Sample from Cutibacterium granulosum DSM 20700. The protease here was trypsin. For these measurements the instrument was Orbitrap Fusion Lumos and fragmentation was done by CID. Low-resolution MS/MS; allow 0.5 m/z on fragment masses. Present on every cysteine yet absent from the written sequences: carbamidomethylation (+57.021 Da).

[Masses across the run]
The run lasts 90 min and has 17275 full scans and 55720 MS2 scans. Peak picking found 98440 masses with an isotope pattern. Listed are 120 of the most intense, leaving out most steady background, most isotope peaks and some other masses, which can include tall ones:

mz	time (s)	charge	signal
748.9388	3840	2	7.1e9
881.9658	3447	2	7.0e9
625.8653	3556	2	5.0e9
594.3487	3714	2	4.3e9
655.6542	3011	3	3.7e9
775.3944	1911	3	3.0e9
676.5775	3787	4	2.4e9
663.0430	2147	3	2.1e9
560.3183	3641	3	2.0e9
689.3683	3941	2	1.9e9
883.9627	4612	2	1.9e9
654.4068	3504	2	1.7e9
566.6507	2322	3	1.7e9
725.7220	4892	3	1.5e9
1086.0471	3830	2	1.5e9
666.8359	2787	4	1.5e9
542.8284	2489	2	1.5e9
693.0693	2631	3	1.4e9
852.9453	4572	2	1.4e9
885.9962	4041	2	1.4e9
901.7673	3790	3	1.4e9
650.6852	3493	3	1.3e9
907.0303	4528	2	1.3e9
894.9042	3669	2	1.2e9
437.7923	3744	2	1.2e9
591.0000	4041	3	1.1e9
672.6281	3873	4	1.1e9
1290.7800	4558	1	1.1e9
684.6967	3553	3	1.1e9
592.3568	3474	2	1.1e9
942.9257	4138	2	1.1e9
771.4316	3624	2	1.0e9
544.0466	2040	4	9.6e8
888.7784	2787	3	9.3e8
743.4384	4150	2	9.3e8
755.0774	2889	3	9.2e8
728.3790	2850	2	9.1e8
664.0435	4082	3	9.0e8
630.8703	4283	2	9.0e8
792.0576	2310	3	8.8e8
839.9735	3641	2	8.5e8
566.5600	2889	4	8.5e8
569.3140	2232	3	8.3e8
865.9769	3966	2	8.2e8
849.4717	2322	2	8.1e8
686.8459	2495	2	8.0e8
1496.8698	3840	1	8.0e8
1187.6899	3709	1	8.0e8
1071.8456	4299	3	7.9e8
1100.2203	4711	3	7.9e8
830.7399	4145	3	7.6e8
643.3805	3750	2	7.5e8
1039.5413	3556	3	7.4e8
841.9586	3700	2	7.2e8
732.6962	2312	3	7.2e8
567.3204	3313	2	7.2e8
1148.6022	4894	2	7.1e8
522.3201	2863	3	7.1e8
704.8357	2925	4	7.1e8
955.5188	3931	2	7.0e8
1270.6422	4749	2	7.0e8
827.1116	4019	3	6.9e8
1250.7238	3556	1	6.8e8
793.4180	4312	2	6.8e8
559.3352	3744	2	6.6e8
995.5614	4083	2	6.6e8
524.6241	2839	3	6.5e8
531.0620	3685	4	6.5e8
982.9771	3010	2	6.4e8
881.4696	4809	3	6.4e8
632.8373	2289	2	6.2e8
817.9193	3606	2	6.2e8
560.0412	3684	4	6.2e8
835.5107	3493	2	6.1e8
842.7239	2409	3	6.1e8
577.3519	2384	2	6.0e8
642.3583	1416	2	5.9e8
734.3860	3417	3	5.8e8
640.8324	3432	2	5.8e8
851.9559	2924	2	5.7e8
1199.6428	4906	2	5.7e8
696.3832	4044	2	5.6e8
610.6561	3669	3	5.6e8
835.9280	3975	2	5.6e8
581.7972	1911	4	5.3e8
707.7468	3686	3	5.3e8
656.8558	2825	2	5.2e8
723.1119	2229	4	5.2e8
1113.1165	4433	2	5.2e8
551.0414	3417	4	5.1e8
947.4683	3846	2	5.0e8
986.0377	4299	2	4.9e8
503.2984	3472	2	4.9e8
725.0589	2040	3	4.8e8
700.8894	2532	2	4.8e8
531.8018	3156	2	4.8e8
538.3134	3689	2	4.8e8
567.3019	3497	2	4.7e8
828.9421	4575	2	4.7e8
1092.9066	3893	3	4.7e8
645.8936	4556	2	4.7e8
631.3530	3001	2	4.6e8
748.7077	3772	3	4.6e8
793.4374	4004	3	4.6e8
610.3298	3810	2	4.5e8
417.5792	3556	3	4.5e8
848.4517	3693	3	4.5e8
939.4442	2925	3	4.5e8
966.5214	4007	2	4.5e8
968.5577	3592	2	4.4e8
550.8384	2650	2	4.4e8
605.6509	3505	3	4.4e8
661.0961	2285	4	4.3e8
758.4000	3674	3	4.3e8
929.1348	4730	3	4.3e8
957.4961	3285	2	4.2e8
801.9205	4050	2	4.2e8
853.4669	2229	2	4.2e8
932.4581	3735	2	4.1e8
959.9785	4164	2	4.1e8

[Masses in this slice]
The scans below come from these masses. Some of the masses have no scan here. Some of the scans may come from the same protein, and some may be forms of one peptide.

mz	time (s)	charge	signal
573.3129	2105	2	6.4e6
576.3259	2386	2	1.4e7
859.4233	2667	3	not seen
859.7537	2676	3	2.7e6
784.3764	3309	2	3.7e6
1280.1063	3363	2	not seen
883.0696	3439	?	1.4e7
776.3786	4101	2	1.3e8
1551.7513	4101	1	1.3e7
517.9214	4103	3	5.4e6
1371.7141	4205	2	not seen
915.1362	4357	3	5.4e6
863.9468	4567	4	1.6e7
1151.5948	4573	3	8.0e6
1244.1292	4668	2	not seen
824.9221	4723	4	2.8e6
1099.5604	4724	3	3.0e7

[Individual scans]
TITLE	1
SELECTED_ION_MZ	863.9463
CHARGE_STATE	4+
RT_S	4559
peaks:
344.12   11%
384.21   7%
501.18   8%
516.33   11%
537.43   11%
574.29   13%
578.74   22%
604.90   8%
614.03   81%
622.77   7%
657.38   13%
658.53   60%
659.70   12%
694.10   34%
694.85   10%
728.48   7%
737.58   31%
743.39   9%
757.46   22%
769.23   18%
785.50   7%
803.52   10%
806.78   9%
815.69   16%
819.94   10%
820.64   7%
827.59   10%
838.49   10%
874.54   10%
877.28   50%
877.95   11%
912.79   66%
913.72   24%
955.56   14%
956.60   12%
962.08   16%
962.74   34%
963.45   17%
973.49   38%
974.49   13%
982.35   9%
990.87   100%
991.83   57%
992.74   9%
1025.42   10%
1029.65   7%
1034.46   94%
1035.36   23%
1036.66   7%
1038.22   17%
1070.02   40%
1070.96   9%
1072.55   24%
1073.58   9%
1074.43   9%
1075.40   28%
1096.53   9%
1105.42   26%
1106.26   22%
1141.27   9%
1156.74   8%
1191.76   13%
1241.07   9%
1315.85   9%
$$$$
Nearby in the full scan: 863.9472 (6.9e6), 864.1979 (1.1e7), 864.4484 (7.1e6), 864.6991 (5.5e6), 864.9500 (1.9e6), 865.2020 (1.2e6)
Explained peaks: 344.12 [b3] | 516.33 [y4] | 574.29 [b5] | 622.77 [b12++] | 657.38 [b6-H2O] | 658.53 [b13++] | 694.10 [b14++] | 769.23 [y14++] | 785.50 [b7-H2O] | 803.52 [b7] | 815.69 [b17++ or y7] | 827.59 [y25+++] | 874.54 [b8] | 877.28 [y16++] | 912.79 [y17++] | 955.56 [b9-H2O] | 962.08 [y18++] | 973.49 [b9] | 974.49 [b9 isotope] | 990.87 [y19++] | 1034.46 [y20++] | 1036.66 [y9-NH3] | 1038.22 [b22++] | 1070.02 [y21++] | 1072.55 [b10] | 1073.58 [b10 isotope] | 1105.42 [y22++] | 1156.74 [b11-NH3] | 1241.07 [y25++] | 1315.85 [b13]
ID: TELDDTQAVVTAAASGVADTGTIVLTHLADQGRR, firm
Protein: LUD domain-containing protein (L860_08660, A0A9X5LSF5)

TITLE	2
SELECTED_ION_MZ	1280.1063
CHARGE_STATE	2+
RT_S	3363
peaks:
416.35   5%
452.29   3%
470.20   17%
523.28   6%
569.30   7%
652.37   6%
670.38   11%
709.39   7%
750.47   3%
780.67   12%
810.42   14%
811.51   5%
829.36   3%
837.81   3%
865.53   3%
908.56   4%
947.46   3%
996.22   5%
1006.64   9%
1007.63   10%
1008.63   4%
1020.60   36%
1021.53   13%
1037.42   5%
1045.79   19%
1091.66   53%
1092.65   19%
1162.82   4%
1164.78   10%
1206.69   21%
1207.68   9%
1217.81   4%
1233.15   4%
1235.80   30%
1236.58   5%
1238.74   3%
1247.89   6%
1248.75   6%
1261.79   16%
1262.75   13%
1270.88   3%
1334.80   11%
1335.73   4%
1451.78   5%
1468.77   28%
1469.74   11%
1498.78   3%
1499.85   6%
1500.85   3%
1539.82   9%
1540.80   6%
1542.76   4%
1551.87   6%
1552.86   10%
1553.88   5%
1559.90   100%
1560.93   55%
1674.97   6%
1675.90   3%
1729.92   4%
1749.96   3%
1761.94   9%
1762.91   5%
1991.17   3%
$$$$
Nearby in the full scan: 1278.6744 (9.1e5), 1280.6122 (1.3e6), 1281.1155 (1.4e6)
Explained peaks: 452.29 [b5-H2O] | 470.20 [b5] | 523.28 [y4] | 569.30 [b6] | 652.37 [b7-H2O] | 670.38 [b7] | 709.39 [y5] | 780.67 [y13++] | 810.42 [y6] | 811.51 [y6 isotope] | 996.22 [y17++] | 1020.60 [y8] | 1021.53 [y8 isotope] | 1045.79 [y18++] | 1091.66 [y9] | 1092.65 [y9 isotope] | 1164.78 [b21++] | 1206.69 [y10] | 1207.68 [y10 isotope] | 1334.80 [y11] | 1451.78 [b14-NH3] | 1468.77 [b14] | 1469.74 [b14 isotope] | 1539.82 [b15] | 1540.80 [b15 isotope] | 1542.76 [y13-NH3] | 1559.90 [y13] | 1560.93 [y13 isotope] | 1674.97 [y14] | 1675.90 [y14 isotope] | 1749.96 [b17] | 1761.94 [y15] | 1762.91 [y15 isotope] | 1991.17 [y17]
ID: (-17.03)-QATADVTQSDPQKDAPITWQYGR, firm
Protein: LUD domain-containing protein (L860_08660, A0A9X5LSF5)

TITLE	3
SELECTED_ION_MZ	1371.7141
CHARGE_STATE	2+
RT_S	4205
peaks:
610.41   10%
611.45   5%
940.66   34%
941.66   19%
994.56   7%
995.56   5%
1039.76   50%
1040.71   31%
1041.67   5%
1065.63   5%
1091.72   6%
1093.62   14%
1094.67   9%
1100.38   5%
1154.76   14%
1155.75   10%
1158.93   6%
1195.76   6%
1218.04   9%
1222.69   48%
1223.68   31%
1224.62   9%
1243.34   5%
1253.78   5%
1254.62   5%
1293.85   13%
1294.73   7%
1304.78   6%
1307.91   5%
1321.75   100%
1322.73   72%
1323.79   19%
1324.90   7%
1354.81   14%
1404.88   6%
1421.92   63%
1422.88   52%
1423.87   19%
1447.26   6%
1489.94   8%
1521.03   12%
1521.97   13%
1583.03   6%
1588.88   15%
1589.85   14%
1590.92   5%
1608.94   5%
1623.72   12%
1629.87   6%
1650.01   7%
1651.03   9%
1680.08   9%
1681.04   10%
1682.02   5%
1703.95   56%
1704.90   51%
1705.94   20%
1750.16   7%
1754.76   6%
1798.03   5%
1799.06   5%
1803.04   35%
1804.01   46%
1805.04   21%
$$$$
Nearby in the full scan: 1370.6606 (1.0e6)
Explained peaks: 940.66 [y9] | 941.66 [y9 isotope] | 994.56 [b8] | 995.56 [b8 isotope] | 1039.76 [y10] | 1040.71 [y10 isotope] | 1065.63 [a9] | 1093.62 [b9] | 1094.67 [b9 isotope] | 1154.76 [y11] | 1155.75 [y11 isotope] | 1222.69 [b10] | 1223.68 [b10 isotope] | 1253.78 [y12] | 1293.85 [a11] | 1304.78 [b11-NH3] | 1307.91 [y13-NH3] | 1321.75 [b11] | 1322.73 [b11 isotope] | 1404.88 [y14-NH3] | 1421.92 [y14] | 1422.88 [y14 isotope] | 1489.94 [b13] | 1521.03 [y15] | 1521.97 [y15 isotope] | 1588.88 [b14] | 1589.85 [b14 isotope] | 1650.01 [y16] | 1651.03 [y16 isotope] | 1703.95 [b15] | 1704.90 [b15 isotope] | 1803.04 [b16] | 1804.01 [b16 isotope]
ID: VRDYNCSVVEVPAVDVPQAVVDALK, good
Protein: LUD domain-containing protein (L860_08660, A0A9X5LSF5)

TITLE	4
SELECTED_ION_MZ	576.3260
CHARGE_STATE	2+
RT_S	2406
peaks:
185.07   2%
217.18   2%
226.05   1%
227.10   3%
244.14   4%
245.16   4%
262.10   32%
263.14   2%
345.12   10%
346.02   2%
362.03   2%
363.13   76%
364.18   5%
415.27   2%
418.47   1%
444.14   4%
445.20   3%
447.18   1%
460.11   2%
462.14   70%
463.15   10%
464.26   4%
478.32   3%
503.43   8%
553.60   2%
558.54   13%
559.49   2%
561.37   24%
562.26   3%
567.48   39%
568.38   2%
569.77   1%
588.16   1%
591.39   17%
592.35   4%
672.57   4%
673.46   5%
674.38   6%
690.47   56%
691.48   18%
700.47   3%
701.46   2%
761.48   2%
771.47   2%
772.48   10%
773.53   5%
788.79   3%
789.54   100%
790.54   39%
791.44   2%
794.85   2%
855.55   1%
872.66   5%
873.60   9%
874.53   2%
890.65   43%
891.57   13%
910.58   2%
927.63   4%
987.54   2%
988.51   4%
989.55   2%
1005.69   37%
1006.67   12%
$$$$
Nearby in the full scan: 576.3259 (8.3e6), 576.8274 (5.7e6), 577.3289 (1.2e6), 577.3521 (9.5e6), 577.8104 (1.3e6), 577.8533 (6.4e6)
Explained peaks: 244.14 [y2-H2O] | 245.16 [y2-NH3] | 262.10 [y2] | 345.12 [y3-H2O] | 363.13 [y3] | 364.18 [y3 isotope] | 462.14 [y4] | 463.15 [y4 isotope] | 478.32 [b4] | 503.43 [b9++ or y9-H2O++] | 561.37 [y5] | 562.26 [y5 isotope] | 567.48 [prec-H2O++] | 591.39 [b5] | 592.35 [b5 isotope] | 672.57 [b6-H2O] | 673.46 [b6-NH3] | 674.38 [y6] | 690.47 [b6] | 691.48 [b6 isotope] | 771.47 [b7-H2O] | 772.48 [b7-NH3] | 789.54 [b7] | 790.54 [b7 isotope] | 872.66 [b8-H2O] | 873.60 [b8-NH3] | 874.53 [b8-NH3 isotope] | 890.65 [b8] | 891.57 [b8 isotope] | 988.51 [b9-NH3] | 989.55 [b9-NH3 isotope] | 1005.69 [b9] | 1006.67 [b9 isotope]
ID: QLHVIVVTDQ, firm
Protein: LUD domain-containing protein (L860_08660, A0A9X5LSF5)

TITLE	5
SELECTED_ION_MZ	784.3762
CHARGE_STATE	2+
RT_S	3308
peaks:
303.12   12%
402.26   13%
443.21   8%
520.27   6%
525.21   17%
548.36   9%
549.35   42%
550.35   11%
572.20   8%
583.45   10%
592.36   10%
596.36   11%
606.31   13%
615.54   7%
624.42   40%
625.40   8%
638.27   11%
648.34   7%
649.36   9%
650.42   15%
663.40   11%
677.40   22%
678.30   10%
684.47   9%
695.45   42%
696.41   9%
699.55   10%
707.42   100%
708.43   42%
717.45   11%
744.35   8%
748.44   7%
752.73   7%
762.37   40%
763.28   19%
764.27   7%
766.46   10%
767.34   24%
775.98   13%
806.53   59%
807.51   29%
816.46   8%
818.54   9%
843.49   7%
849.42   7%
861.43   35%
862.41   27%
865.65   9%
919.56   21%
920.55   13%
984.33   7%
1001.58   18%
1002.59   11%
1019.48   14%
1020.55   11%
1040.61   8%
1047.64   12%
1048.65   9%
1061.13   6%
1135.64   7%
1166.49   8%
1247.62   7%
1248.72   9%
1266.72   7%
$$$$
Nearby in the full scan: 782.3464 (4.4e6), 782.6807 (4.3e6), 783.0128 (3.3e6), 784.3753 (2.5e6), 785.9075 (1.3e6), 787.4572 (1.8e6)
Explained peaks: 303.12 [y2] | 402.26 [y3] | 520.27 [a5] | 548.36 [b5] | 549.35 [y4] | 550.35 [y4 isotope] | 650.42 [y5] | 663.40 [b6] | 699.55 [y12++] | 707.42 [y6] | 708.43 [y6 isotope] | 744.35 [b7-H2O] | 762.37 [b7] | 763.28 [b7 isotope] | 806.53 [y7] | 807.51 [y7 isotope] | 843.49 [b8-H2O] | 861.43 [b8] | 1019.48 [b10] | 1020.55 [y9] | 1135.64 [y10] | 1166.49 [b11] | 1247.62 [b12-H2O]
ID: GIDM(+15.99)DDVVGTFVQR, firm
Protein: LUD domain-containing protein (L860_08660, A0A9X5LSF5)

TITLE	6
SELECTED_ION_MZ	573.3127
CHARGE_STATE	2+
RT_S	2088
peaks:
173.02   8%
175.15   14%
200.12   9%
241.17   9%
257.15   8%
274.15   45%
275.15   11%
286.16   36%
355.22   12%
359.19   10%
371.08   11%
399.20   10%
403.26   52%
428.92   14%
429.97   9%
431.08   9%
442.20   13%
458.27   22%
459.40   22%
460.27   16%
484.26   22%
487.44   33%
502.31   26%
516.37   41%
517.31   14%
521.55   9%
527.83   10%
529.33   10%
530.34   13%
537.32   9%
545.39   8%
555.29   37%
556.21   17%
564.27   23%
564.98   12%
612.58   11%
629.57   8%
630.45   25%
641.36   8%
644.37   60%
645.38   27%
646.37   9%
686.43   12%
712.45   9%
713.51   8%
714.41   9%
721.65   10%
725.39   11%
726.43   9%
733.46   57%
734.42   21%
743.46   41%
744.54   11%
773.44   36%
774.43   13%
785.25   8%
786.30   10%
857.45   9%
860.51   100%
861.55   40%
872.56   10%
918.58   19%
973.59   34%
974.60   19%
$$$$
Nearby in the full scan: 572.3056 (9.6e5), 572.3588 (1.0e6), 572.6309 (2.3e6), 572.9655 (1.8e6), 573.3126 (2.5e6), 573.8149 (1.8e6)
Explained peaks: 173.02 [b2] | 175.15 [y1] | 257.15 [y2-NH3] | 274.15 [y2] | 286.16 [b3] | 355.22 [b4-H2O] | 403.26 [y3] | 484.26 [b5-H2O] | 487.44 [y9++] | 502.31 [b5] | 516.37 [y4] | 517.31 [y4 isotope] | 545.39 [a6] | 555.29 [b6-H2O] | 556.21 [b6-H2O isotope] | 564.27 [prec-H2O++] | 630.45 [b7] | 644.37 [y6] | 645.38 [y6 isotope] | 725.39 [b8-H2O] | 743.46 [b8] | 744.54 [b8 isotope] | 773.44 [y7] | 774.43 [y7 isotope] | 860.51 [y8] | 861.55 [y8 isotope] | 872.56 [b9] | 973.59 [y9] | 974.60 [y9 isotope]
ID: TAISEAGIEVR, firm
Protein: LUD domain-containing protein (L860_08660, A0A9X5LSF5)

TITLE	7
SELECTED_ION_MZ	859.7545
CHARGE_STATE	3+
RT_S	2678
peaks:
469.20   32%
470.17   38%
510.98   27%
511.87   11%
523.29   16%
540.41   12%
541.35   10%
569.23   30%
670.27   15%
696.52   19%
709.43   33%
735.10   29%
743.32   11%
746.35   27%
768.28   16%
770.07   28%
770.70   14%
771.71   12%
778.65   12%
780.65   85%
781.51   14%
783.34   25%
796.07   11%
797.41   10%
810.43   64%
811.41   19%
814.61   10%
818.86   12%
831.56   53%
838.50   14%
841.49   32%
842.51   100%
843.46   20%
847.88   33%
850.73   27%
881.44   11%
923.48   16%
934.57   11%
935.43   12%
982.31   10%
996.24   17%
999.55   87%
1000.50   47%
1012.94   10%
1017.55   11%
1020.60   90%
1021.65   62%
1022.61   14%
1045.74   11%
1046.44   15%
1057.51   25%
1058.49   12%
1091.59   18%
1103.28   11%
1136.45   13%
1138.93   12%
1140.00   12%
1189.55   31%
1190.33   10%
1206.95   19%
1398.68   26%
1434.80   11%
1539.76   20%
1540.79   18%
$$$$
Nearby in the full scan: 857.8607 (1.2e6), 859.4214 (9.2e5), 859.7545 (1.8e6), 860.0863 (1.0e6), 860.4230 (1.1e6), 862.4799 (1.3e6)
Explained peaks: 469.20 [b5-H2O] | 470.17 [b5-NH3] | 510.98 [y8++] | 523.29 [y4] | 569.23 [b6-NH3] | 670.27 [b7-NH3] | 709.43 [y5] | 743.32 [b14++] | 770.07 [b15-H2O++] | 780.65 [y13++] | 797.41 [b8-H2O] | 810.43 [y6] | 811.41 [y6 isotope] | 881.44 [y15++] | 923.48 [y7] | 934.57 [b18++] | 996.24 [y17++] | 999.55 [b10-H2O] | 1000.50 [b10-H2O isotope] | 1017.55 [b10] | 1020.60 [y8] | 1021.65 [y8 isotope] | 1045.74 [y18++] | 1091.59 [y9 or b20++] | 1103.28 [y19++] | 1138.93 [y20++] | 1189.55 [y21++]
ID: QATADVTQSDPQKDAPITWQYGR with an M+1 precursor, firm
Protein: LUD domain-containing protein (L860_08660, A0A9X5LSF5)

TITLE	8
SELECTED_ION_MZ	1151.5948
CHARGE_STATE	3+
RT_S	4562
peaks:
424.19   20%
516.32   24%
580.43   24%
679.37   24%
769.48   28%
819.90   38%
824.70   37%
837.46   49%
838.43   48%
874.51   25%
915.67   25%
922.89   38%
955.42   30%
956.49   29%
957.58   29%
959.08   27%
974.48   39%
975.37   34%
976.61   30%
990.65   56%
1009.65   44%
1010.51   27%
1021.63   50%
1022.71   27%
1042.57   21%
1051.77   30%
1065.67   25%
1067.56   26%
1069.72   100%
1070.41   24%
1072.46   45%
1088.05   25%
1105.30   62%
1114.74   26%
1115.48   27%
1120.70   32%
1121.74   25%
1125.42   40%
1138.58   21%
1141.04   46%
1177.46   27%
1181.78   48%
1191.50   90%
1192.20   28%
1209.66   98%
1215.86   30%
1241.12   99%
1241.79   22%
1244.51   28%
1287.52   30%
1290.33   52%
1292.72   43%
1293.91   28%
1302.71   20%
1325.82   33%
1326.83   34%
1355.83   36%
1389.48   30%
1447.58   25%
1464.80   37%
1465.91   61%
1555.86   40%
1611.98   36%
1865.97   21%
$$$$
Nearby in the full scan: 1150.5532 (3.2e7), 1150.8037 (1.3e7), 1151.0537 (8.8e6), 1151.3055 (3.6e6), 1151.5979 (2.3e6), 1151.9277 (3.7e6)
Same neutral mass as scan 1, at another charge and at about the same time. Recurring here: that scan's b8, b10, y4, y19++, y21++, y22++ and y25++.
Explained peaks: 516.32 [y4] | 874.51 [b8] | 955.42 [b9-H2O] | 959.08 [b20++] | 990.65 [y19++] | 1069.72 [y21++] | 1072.46 [b10] | 1105.30 [y22++] | 1141.04 [y23++] | 1191.50 [y24++] | 1241.12 [y25++] | 1244.51 [b12] | 1290.33 [y26++] | 1325.82 [y27++] | 1611.98 [y32++]
ID: TELDDTQAVVTAAASGVADTGTIVLTHLADQGRR, good
Protein: LUD domain-containing protein (L860_08660, A0A9X5LSF5)

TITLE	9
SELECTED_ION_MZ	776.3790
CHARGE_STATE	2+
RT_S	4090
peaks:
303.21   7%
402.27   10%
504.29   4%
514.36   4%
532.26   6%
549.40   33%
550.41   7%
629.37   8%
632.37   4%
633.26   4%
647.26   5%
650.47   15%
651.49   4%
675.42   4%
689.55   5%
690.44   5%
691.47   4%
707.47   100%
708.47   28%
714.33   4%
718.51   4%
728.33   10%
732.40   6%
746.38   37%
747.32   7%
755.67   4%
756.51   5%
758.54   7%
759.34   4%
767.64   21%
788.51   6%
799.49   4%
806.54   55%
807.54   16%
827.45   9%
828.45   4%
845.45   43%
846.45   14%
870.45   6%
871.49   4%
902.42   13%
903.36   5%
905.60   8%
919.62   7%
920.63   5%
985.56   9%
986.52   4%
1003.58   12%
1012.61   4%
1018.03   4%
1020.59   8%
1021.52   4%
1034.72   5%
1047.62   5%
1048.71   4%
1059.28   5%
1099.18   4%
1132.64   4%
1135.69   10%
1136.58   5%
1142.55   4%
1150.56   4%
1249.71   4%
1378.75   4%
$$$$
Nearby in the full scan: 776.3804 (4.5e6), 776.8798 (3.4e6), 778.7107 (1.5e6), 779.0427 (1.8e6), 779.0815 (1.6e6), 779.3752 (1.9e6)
Against scan 5, this peptide measures about 15.99 Da lighter. Shared peaks include scan 5's y2, y3, y4, y5, y6, y7, y9 and y10. Shifted by that mass: that scan's b5 to 532.26, b6 to 647.26, b7 to 746.38, b8 to 845.45, b11 to 1150.56.
Explained peaks: 303.21 [y2] | 402.27 [y3] | 504.29 [a5] | 514.36 [b5-H2O] | 532.26 [b5] | 549.40 [y4] | 550.41 [y4 isotope] | 629.37 [b6-H2O] | 632.37 [y5-H2O] | 647.26 [b6] | 650.47 [y5] | 651.49 [y5 isotope] | 707.47 [y6] | 708.47 [y6 isotope] | 728.33 [b7-H2O] | 746.38 [b7] | 747.32 [b7 isotope] | 767.64 [prec-H2O++] | 788.51 [y7-H2O] | 806.54 [y7] | 807.54 [y7 isotope] | 827.45 [b8-H2O] | 828.45 [b8-H2O isotope] | 845.45 [b8] | 846.45 [b8 isotope] | 902.42 [b9] | 903.36 [b9 isotope] | 905.60 [y8] | 985.56 [b10-H2O] | 986.52 [b10-H2O isotope] | 1003.58 [b10 or y9-NH3] | 1020.59 [y9] | 1021.52 [y9 isotope] | 1132.64 [b11-H2O] | 1135.69 [y10] | 1136.58 [y10 isotope] | 1150.56 [b11]
ID: GIDMDDVVGTFVQR, firm
Protein: LUD domain-containing protein (L860_08660, A0A9X5LSF5)

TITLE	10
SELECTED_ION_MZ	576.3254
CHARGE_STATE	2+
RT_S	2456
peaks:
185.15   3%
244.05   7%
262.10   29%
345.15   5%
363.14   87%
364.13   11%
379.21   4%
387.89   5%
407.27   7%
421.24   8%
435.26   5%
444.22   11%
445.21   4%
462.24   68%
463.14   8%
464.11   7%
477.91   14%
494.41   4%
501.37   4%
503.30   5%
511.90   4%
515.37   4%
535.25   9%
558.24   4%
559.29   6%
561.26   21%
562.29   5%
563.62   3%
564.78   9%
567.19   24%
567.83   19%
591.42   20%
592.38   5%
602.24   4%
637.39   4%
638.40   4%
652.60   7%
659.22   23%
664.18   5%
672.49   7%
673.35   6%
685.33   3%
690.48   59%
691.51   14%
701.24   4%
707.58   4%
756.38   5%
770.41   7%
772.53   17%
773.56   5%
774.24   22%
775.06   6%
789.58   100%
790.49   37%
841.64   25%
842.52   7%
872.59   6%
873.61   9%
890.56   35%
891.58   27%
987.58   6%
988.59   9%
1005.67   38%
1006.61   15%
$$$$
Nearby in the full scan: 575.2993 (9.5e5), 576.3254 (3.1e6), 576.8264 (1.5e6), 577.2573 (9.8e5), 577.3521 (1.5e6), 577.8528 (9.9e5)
The same precursor as scan 4. The peaks in common include scan 4's b6, b7, b8, b9, y2, y3, y4 and y5.
Explained peaks: 244.05 [y2-H2O] | 262.10 [y2] | 345.15 [y3-H2O] | 363.14 [y3] | 364.13 [y3 isotope] | 379.21 [b3] | 444.22 [y4-H2O] | 462.24 [y4] | 463.14 [y4 isotope] | 561.26 [y5] | 562.29 [y5 isotope] | 567.19 [prec-H2O++] | 591.42 [b5] | 592.38 [b5 isotope] | 672.49 [b6-H2O] | 690.48 [b6] | 691.51 [b6 isotope] | 756.38 [y7-NH3] | 772.53 [b7-NH3] | 789.58 [b7] | 790.49 [b7 isotope] | 872.59 [b8-H2O] | 873.61 [b8-NH3] | 890.56 [b8] | 987.58 [b9-H2O] | 988.59 [b9-NH3] | 1005.67 [b9]
ID: QLHVIVVTDQ, firm
Protein: LUD domain-containing protein (L860_08660, A0A9X5LSF5)

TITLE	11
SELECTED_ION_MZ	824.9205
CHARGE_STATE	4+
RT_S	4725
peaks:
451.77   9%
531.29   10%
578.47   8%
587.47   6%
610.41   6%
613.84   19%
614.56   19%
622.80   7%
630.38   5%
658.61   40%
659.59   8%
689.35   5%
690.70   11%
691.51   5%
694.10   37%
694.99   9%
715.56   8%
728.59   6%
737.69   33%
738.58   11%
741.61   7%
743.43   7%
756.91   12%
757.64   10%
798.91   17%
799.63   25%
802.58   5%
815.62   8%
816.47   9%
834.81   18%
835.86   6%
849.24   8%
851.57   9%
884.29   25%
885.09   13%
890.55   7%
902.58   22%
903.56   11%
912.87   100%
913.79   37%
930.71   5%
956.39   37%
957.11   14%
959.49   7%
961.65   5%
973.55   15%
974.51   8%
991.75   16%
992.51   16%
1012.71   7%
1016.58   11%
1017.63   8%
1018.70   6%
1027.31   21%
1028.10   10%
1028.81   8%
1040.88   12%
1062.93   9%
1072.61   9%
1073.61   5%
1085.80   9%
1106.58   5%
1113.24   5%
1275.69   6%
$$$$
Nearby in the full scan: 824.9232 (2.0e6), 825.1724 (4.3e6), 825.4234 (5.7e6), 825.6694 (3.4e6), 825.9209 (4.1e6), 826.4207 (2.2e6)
Against scan 1, this peptide measures about 156.10 Da lighter. Shared peaks include scan 1's b9, b10, b13++ and b14++. Moved by the same mass, divided by the ion's charge: scan 1's y16++ to 798.91 (y15++ here), y17++ to 834.81 (y16++ here), y18++ to 884.29 (y17++ here), y19++ to 912.87 (y18++ here), y21++ to 991.75 (y20++ here).
Explained peaks: 658.61 [b13++] | 694.10 [b14++] | 737.69 [b15++] | 741.61 [y14++] | 756.91 [b16-H2O++] | 798.91 [y15++] | 815.62 [b17++] | 834.81 [y16++] | 884.29 [y17++] | 912.87 [y18++] | 956.39 [y19++ or b9-NH3] | 973.55 [b9] | 974.51 [b9 isotope] | 991.75 [y20++] | 992.51 [y9-H2O] | 1027.31 [y21++] | 1062.93 [y22++] | 1072.61 [b10] | 1073.61 [b10 isotope] | 1085.80 [b23-H2O++] | 1113.24 [y23++]
ID: TELDDTQAVVTAAASGVADTGTIVLTHLADQGR, good
Protein: LUD domain-containing protein (L860_08660, A0A9X5LSF5)

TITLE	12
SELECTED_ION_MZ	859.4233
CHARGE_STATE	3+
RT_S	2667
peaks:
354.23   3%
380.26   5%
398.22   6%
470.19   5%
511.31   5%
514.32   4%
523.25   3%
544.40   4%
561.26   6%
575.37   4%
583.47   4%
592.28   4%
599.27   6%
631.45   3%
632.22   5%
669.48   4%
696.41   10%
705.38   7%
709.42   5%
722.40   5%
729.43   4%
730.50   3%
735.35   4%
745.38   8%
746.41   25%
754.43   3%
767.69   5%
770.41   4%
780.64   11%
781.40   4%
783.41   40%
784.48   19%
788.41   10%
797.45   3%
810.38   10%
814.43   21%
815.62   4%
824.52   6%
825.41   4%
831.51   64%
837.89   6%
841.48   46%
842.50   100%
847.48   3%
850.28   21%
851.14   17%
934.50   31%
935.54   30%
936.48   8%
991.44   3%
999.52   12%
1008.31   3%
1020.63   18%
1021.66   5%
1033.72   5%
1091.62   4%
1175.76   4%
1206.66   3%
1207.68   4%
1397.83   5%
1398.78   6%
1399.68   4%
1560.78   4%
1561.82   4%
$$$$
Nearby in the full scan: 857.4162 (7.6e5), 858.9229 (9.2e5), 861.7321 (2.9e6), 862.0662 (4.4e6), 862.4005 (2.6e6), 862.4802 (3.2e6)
Against scan 2, the neutral mass is about 17.05 Da heavier. Recurring here: that scan's y4, y5, y6, y8, y10 and y13++.
Explained peaks: 354.23 [b4-H2O] | 470.19 [b5-NH3] | 523.25 [y4] | 709.42 [y5] | 780.64 [y13++] | 797.45 [b8-H2O] | 810.38 [y6] | 837.89 [y14++] | 934.50 [b18++] | 999.52 [b10-H2O] | 1020.63 [y8] | 1021.66 [y8 isotope] | 1206.66 [y10]
ID: QATADVTQSDPQKDAPITWQYGR, good
Protein: LUD domain-containing protein (L860_08660, A0A9X5LSF5)

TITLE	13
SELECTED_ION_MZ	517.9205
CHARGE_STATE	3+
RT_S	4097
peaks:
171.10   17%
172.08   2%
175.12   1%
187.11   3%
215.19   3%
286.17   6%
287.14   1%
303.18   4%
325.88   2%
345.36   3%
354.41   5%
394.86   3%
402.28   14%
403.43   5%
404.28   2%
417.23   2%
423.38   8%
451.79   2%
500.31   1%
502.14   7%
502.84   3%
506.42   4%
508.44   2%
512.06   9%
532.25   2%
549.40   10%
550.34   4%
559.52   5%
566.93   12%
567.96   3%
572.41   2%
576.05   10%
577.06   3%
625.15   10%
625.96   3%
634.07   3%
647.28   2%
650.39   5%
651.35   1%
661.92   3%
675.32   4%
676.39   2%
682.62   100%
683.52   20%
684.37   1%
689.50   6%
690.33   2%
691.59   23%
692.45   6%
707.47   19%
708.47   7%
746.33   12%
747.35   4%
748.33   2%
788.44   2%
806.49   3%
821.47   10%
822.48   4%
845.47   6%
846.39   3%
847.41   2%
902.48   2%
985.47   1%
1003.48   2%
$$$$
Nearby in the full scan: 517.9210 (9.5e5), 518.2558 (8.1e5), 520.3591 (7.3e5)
The same neutral mass as scan 9, in a different charge state and at about the same time. Shared peaks include scan 9's b8, b9, y2, y3, y4, y5, y6 and y7.
Explained peaks: 171.10 [b2] | 175.12 [y1] | 303.18 [y2] | 402.28 [y3] | 403.43 [y3 isotope] | 417.23 [b4] | 423.38 [b8++] | 451.79 [b9++] | 512.06 [prec-H2O+++] | 532.25 [b5] | 549.40 [y4] | 550.34 [y4 isotope] | 566.93 [b11-H2O++] | 576.05 [b11++] | 634.07 [y11++] | 647.28 [b6] | 650.39 [y5] | 651.35 [y5 isotope] | 682.62 [y12-H2O++] | 691.59 [y12++] | 707.47 [y6] | 708.47 [y6 isotope] | 746.33 [b7] | 747.35 [b7 isotope] | 788.44 [y7-H2O] | 806.49 [y7] | 845.47 [b8] | 846.39 [b8 isotope] | 902.48 [b9] | 1003.48 [b10]
ID: GIDMDDVVGTFVQR, firm
Protein: LUD domain-containing protein (L860_08660, A0A9X5LSF5)

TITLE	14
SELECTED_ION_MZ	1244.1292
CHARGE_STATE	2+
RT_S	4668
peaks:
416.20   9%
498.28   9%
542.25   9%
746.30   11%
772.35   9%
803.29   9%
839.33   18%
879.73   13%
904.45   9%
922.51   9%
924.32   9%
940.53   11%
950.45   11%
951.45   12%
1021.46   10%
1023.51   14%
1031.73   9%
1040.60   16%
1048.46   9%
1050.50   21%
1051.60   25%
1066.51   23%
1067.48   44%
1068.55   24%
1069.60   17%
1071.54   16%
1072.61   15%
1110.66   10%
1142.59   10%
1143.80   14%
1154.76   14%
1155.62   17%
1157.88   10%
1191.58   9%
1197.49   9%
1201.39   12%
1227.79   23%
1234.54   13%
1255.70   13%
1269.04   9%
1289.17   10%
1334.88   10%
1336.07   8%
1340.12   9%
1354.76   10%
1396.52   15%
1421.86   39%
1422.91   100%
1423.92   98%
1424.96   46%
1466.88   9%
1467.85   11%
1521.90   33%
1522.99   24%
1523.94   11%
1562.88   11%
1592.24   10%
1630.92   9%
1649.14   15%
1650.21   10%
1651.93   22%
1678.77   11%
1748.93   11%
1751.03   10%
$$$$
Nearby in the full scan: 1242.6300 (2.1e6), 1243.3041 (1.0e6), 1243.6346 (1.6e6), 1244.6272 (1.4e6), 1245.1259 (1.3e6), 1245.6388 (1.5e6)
Compared with scan 3, the neutral mass is about 255.17 Da lighter. Shared peaks include scan 3's y9, y11 and y14. Moved by the same mass: scan 3's b11 to 1066.51 (b9 here), b13 to 1234.54 (b11 here).
Explained peaks: 922.51 [y9-H2O] | 940.53 [y9] | 950.45 [b8-NH3] | 1048.46 [b9-H2O] | 1066.51 [b9] | 1154.76 [y11] | 1234.54 [b11] | 1421.86 [y14] | 1748.93 [y17]
ID: DYNCSVVEVPAVDVPQAVVDALK, fair
Protein: LUD domain-containing protein (L860_08660, A0A9X5LSF5), if the peptide is right

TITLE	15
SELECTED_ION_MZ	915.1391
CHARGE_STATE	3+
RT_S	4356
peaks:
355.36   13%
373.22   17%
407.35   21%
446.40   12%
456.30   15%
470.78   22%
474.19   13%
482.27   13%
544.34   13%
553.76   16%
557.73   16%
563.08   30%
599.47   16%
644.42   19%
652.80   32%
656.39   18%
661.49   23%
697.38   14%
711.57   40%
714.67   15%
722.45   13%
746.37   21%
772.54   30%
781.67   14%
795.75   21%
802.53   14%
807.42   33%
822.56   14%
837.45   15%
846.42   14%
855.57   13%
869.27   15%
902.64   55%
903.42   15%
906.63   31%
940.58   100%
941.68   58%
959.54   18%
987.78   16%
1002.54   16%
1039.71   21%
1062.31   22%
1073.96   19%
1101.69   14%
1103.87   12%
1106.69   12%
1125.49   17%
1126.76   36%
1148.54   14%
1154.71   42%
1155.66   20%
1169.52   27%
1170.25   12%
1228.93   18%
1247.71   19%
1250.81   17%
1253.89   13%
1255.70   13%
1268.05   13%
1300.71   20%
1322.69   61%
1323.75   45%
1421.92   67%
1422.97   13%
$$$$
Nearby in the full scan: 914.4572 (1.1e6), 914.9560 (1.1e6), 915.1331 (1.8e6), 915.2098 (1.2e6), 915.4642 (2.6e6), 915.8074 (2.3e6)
Explained peaks: 446.40 [y4] | 644.42 [y6] | 711.57 [y14++] | 795.75 [b14++] | 902.64 [b16++] | 940.58 [y9] | 941.68 [y9 isotope] | 1039.71 [y10] | 1154.71 [y11] | 1155.66 [y11 isotope] | 1253.89 [y12] | 1322.69 [b11 or y24++] | 1421.92 [y14] | 1422.97 [y14 isotope]
ID: VRDYN(+0.98)CSVVEVPAVDVPQAVVDALK, speculative
Protein: LUD domain-containing protein (L860_08660, A0A9X5LSF5), if the peptide is right

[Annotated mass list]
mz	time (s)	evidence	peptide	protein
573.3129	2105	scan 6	TAISEAGIEVR	LUD domain-containing protein (A0A9X5LSF5)
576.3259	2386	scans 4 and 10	QLHVIVVTDQ	LUD domain-containing protein (A0A9X5LSF5)
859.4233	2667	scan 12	QATADVTQSDPQKDAPITWQYGR	LUD domain-containing protein (A0A9X5LSF5)
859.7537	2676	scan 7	QATADVTQSDPQKDAPITWQYGR with an M+1 precursor	LUD domain-containing protein (A0A9X5LSF5)
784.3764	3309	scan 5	GIDM(+15.99)DDVVGTFVQR	LUD domain-containing protein (A0A9X5LSF5)
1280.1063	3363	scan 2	(-17.03)-QATADVTQSDPQKDAPITWQYGR	LUD domain-containing protein (A0A9X5LSF5)
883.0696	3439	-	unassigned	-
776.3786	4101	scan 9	GIDMDDVVGTFVQR	LUD domain-containing protein (A0A9X5LSF5)
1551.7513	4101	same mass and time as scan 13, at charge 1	GIDMDDVVGTFVQR	LUD domain-containing protein (A0A9X5LSF5)
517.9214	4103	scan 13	GIDMDDVVGTFVQR	LUD domain-containing protein (A0A9X5LSF5)
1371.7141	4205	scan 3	VRDYNCSVVEVPAVDVPQAVVDALK	LUD domain-containing protein (A0A9X5LSF5)
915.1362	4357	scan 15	VRDYN(+0.98)CSVVEVPAVDVPQAVVDALK (only a guess)	LUD domain-containing protein (A0A9X5LSF5), if the peptide is right
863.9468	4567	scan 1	TELDDTQAVVTAAASGVADTGTIVLTHLADQGRR	LUD domain-containing protein (A0A9X5LSF5)
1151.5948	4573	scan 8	TELDDTQAVVTAAASGVADTGTIVLTHLADQGRR	LUD domain-containing protein (A0A9X5LSF5)
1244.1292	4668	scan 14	DYNCSVVEVPAVDVPQAVVDALK (uncertain)	LUD domain-containing protein (A0A9X5LSF5), if the peptide is right
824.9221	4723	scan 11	TELDDTQAVVTAAASGVADTGTIVLTHLADQGR	LUD domain-containing protein (A0A9X5LSF5)
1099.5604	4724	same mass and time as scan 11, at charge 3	TELDDTQAVVTAAASGVADTGTIVLTHLADQGR	LUD domain-containing protein (A0A9X5LSF5)

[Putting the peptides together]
- Scans 1, 2, 3, 4, 5, 6, 7, 8, 9, 10, 11, 12 and 13: 7 peptides of LUD domain-containing protein (L860_08660, A0A9X5LSF5). These scans cover residues 17-78, 98-108, 117-150 and 214-223 of its 223 residues. Scans 14 and 15 may belong here too.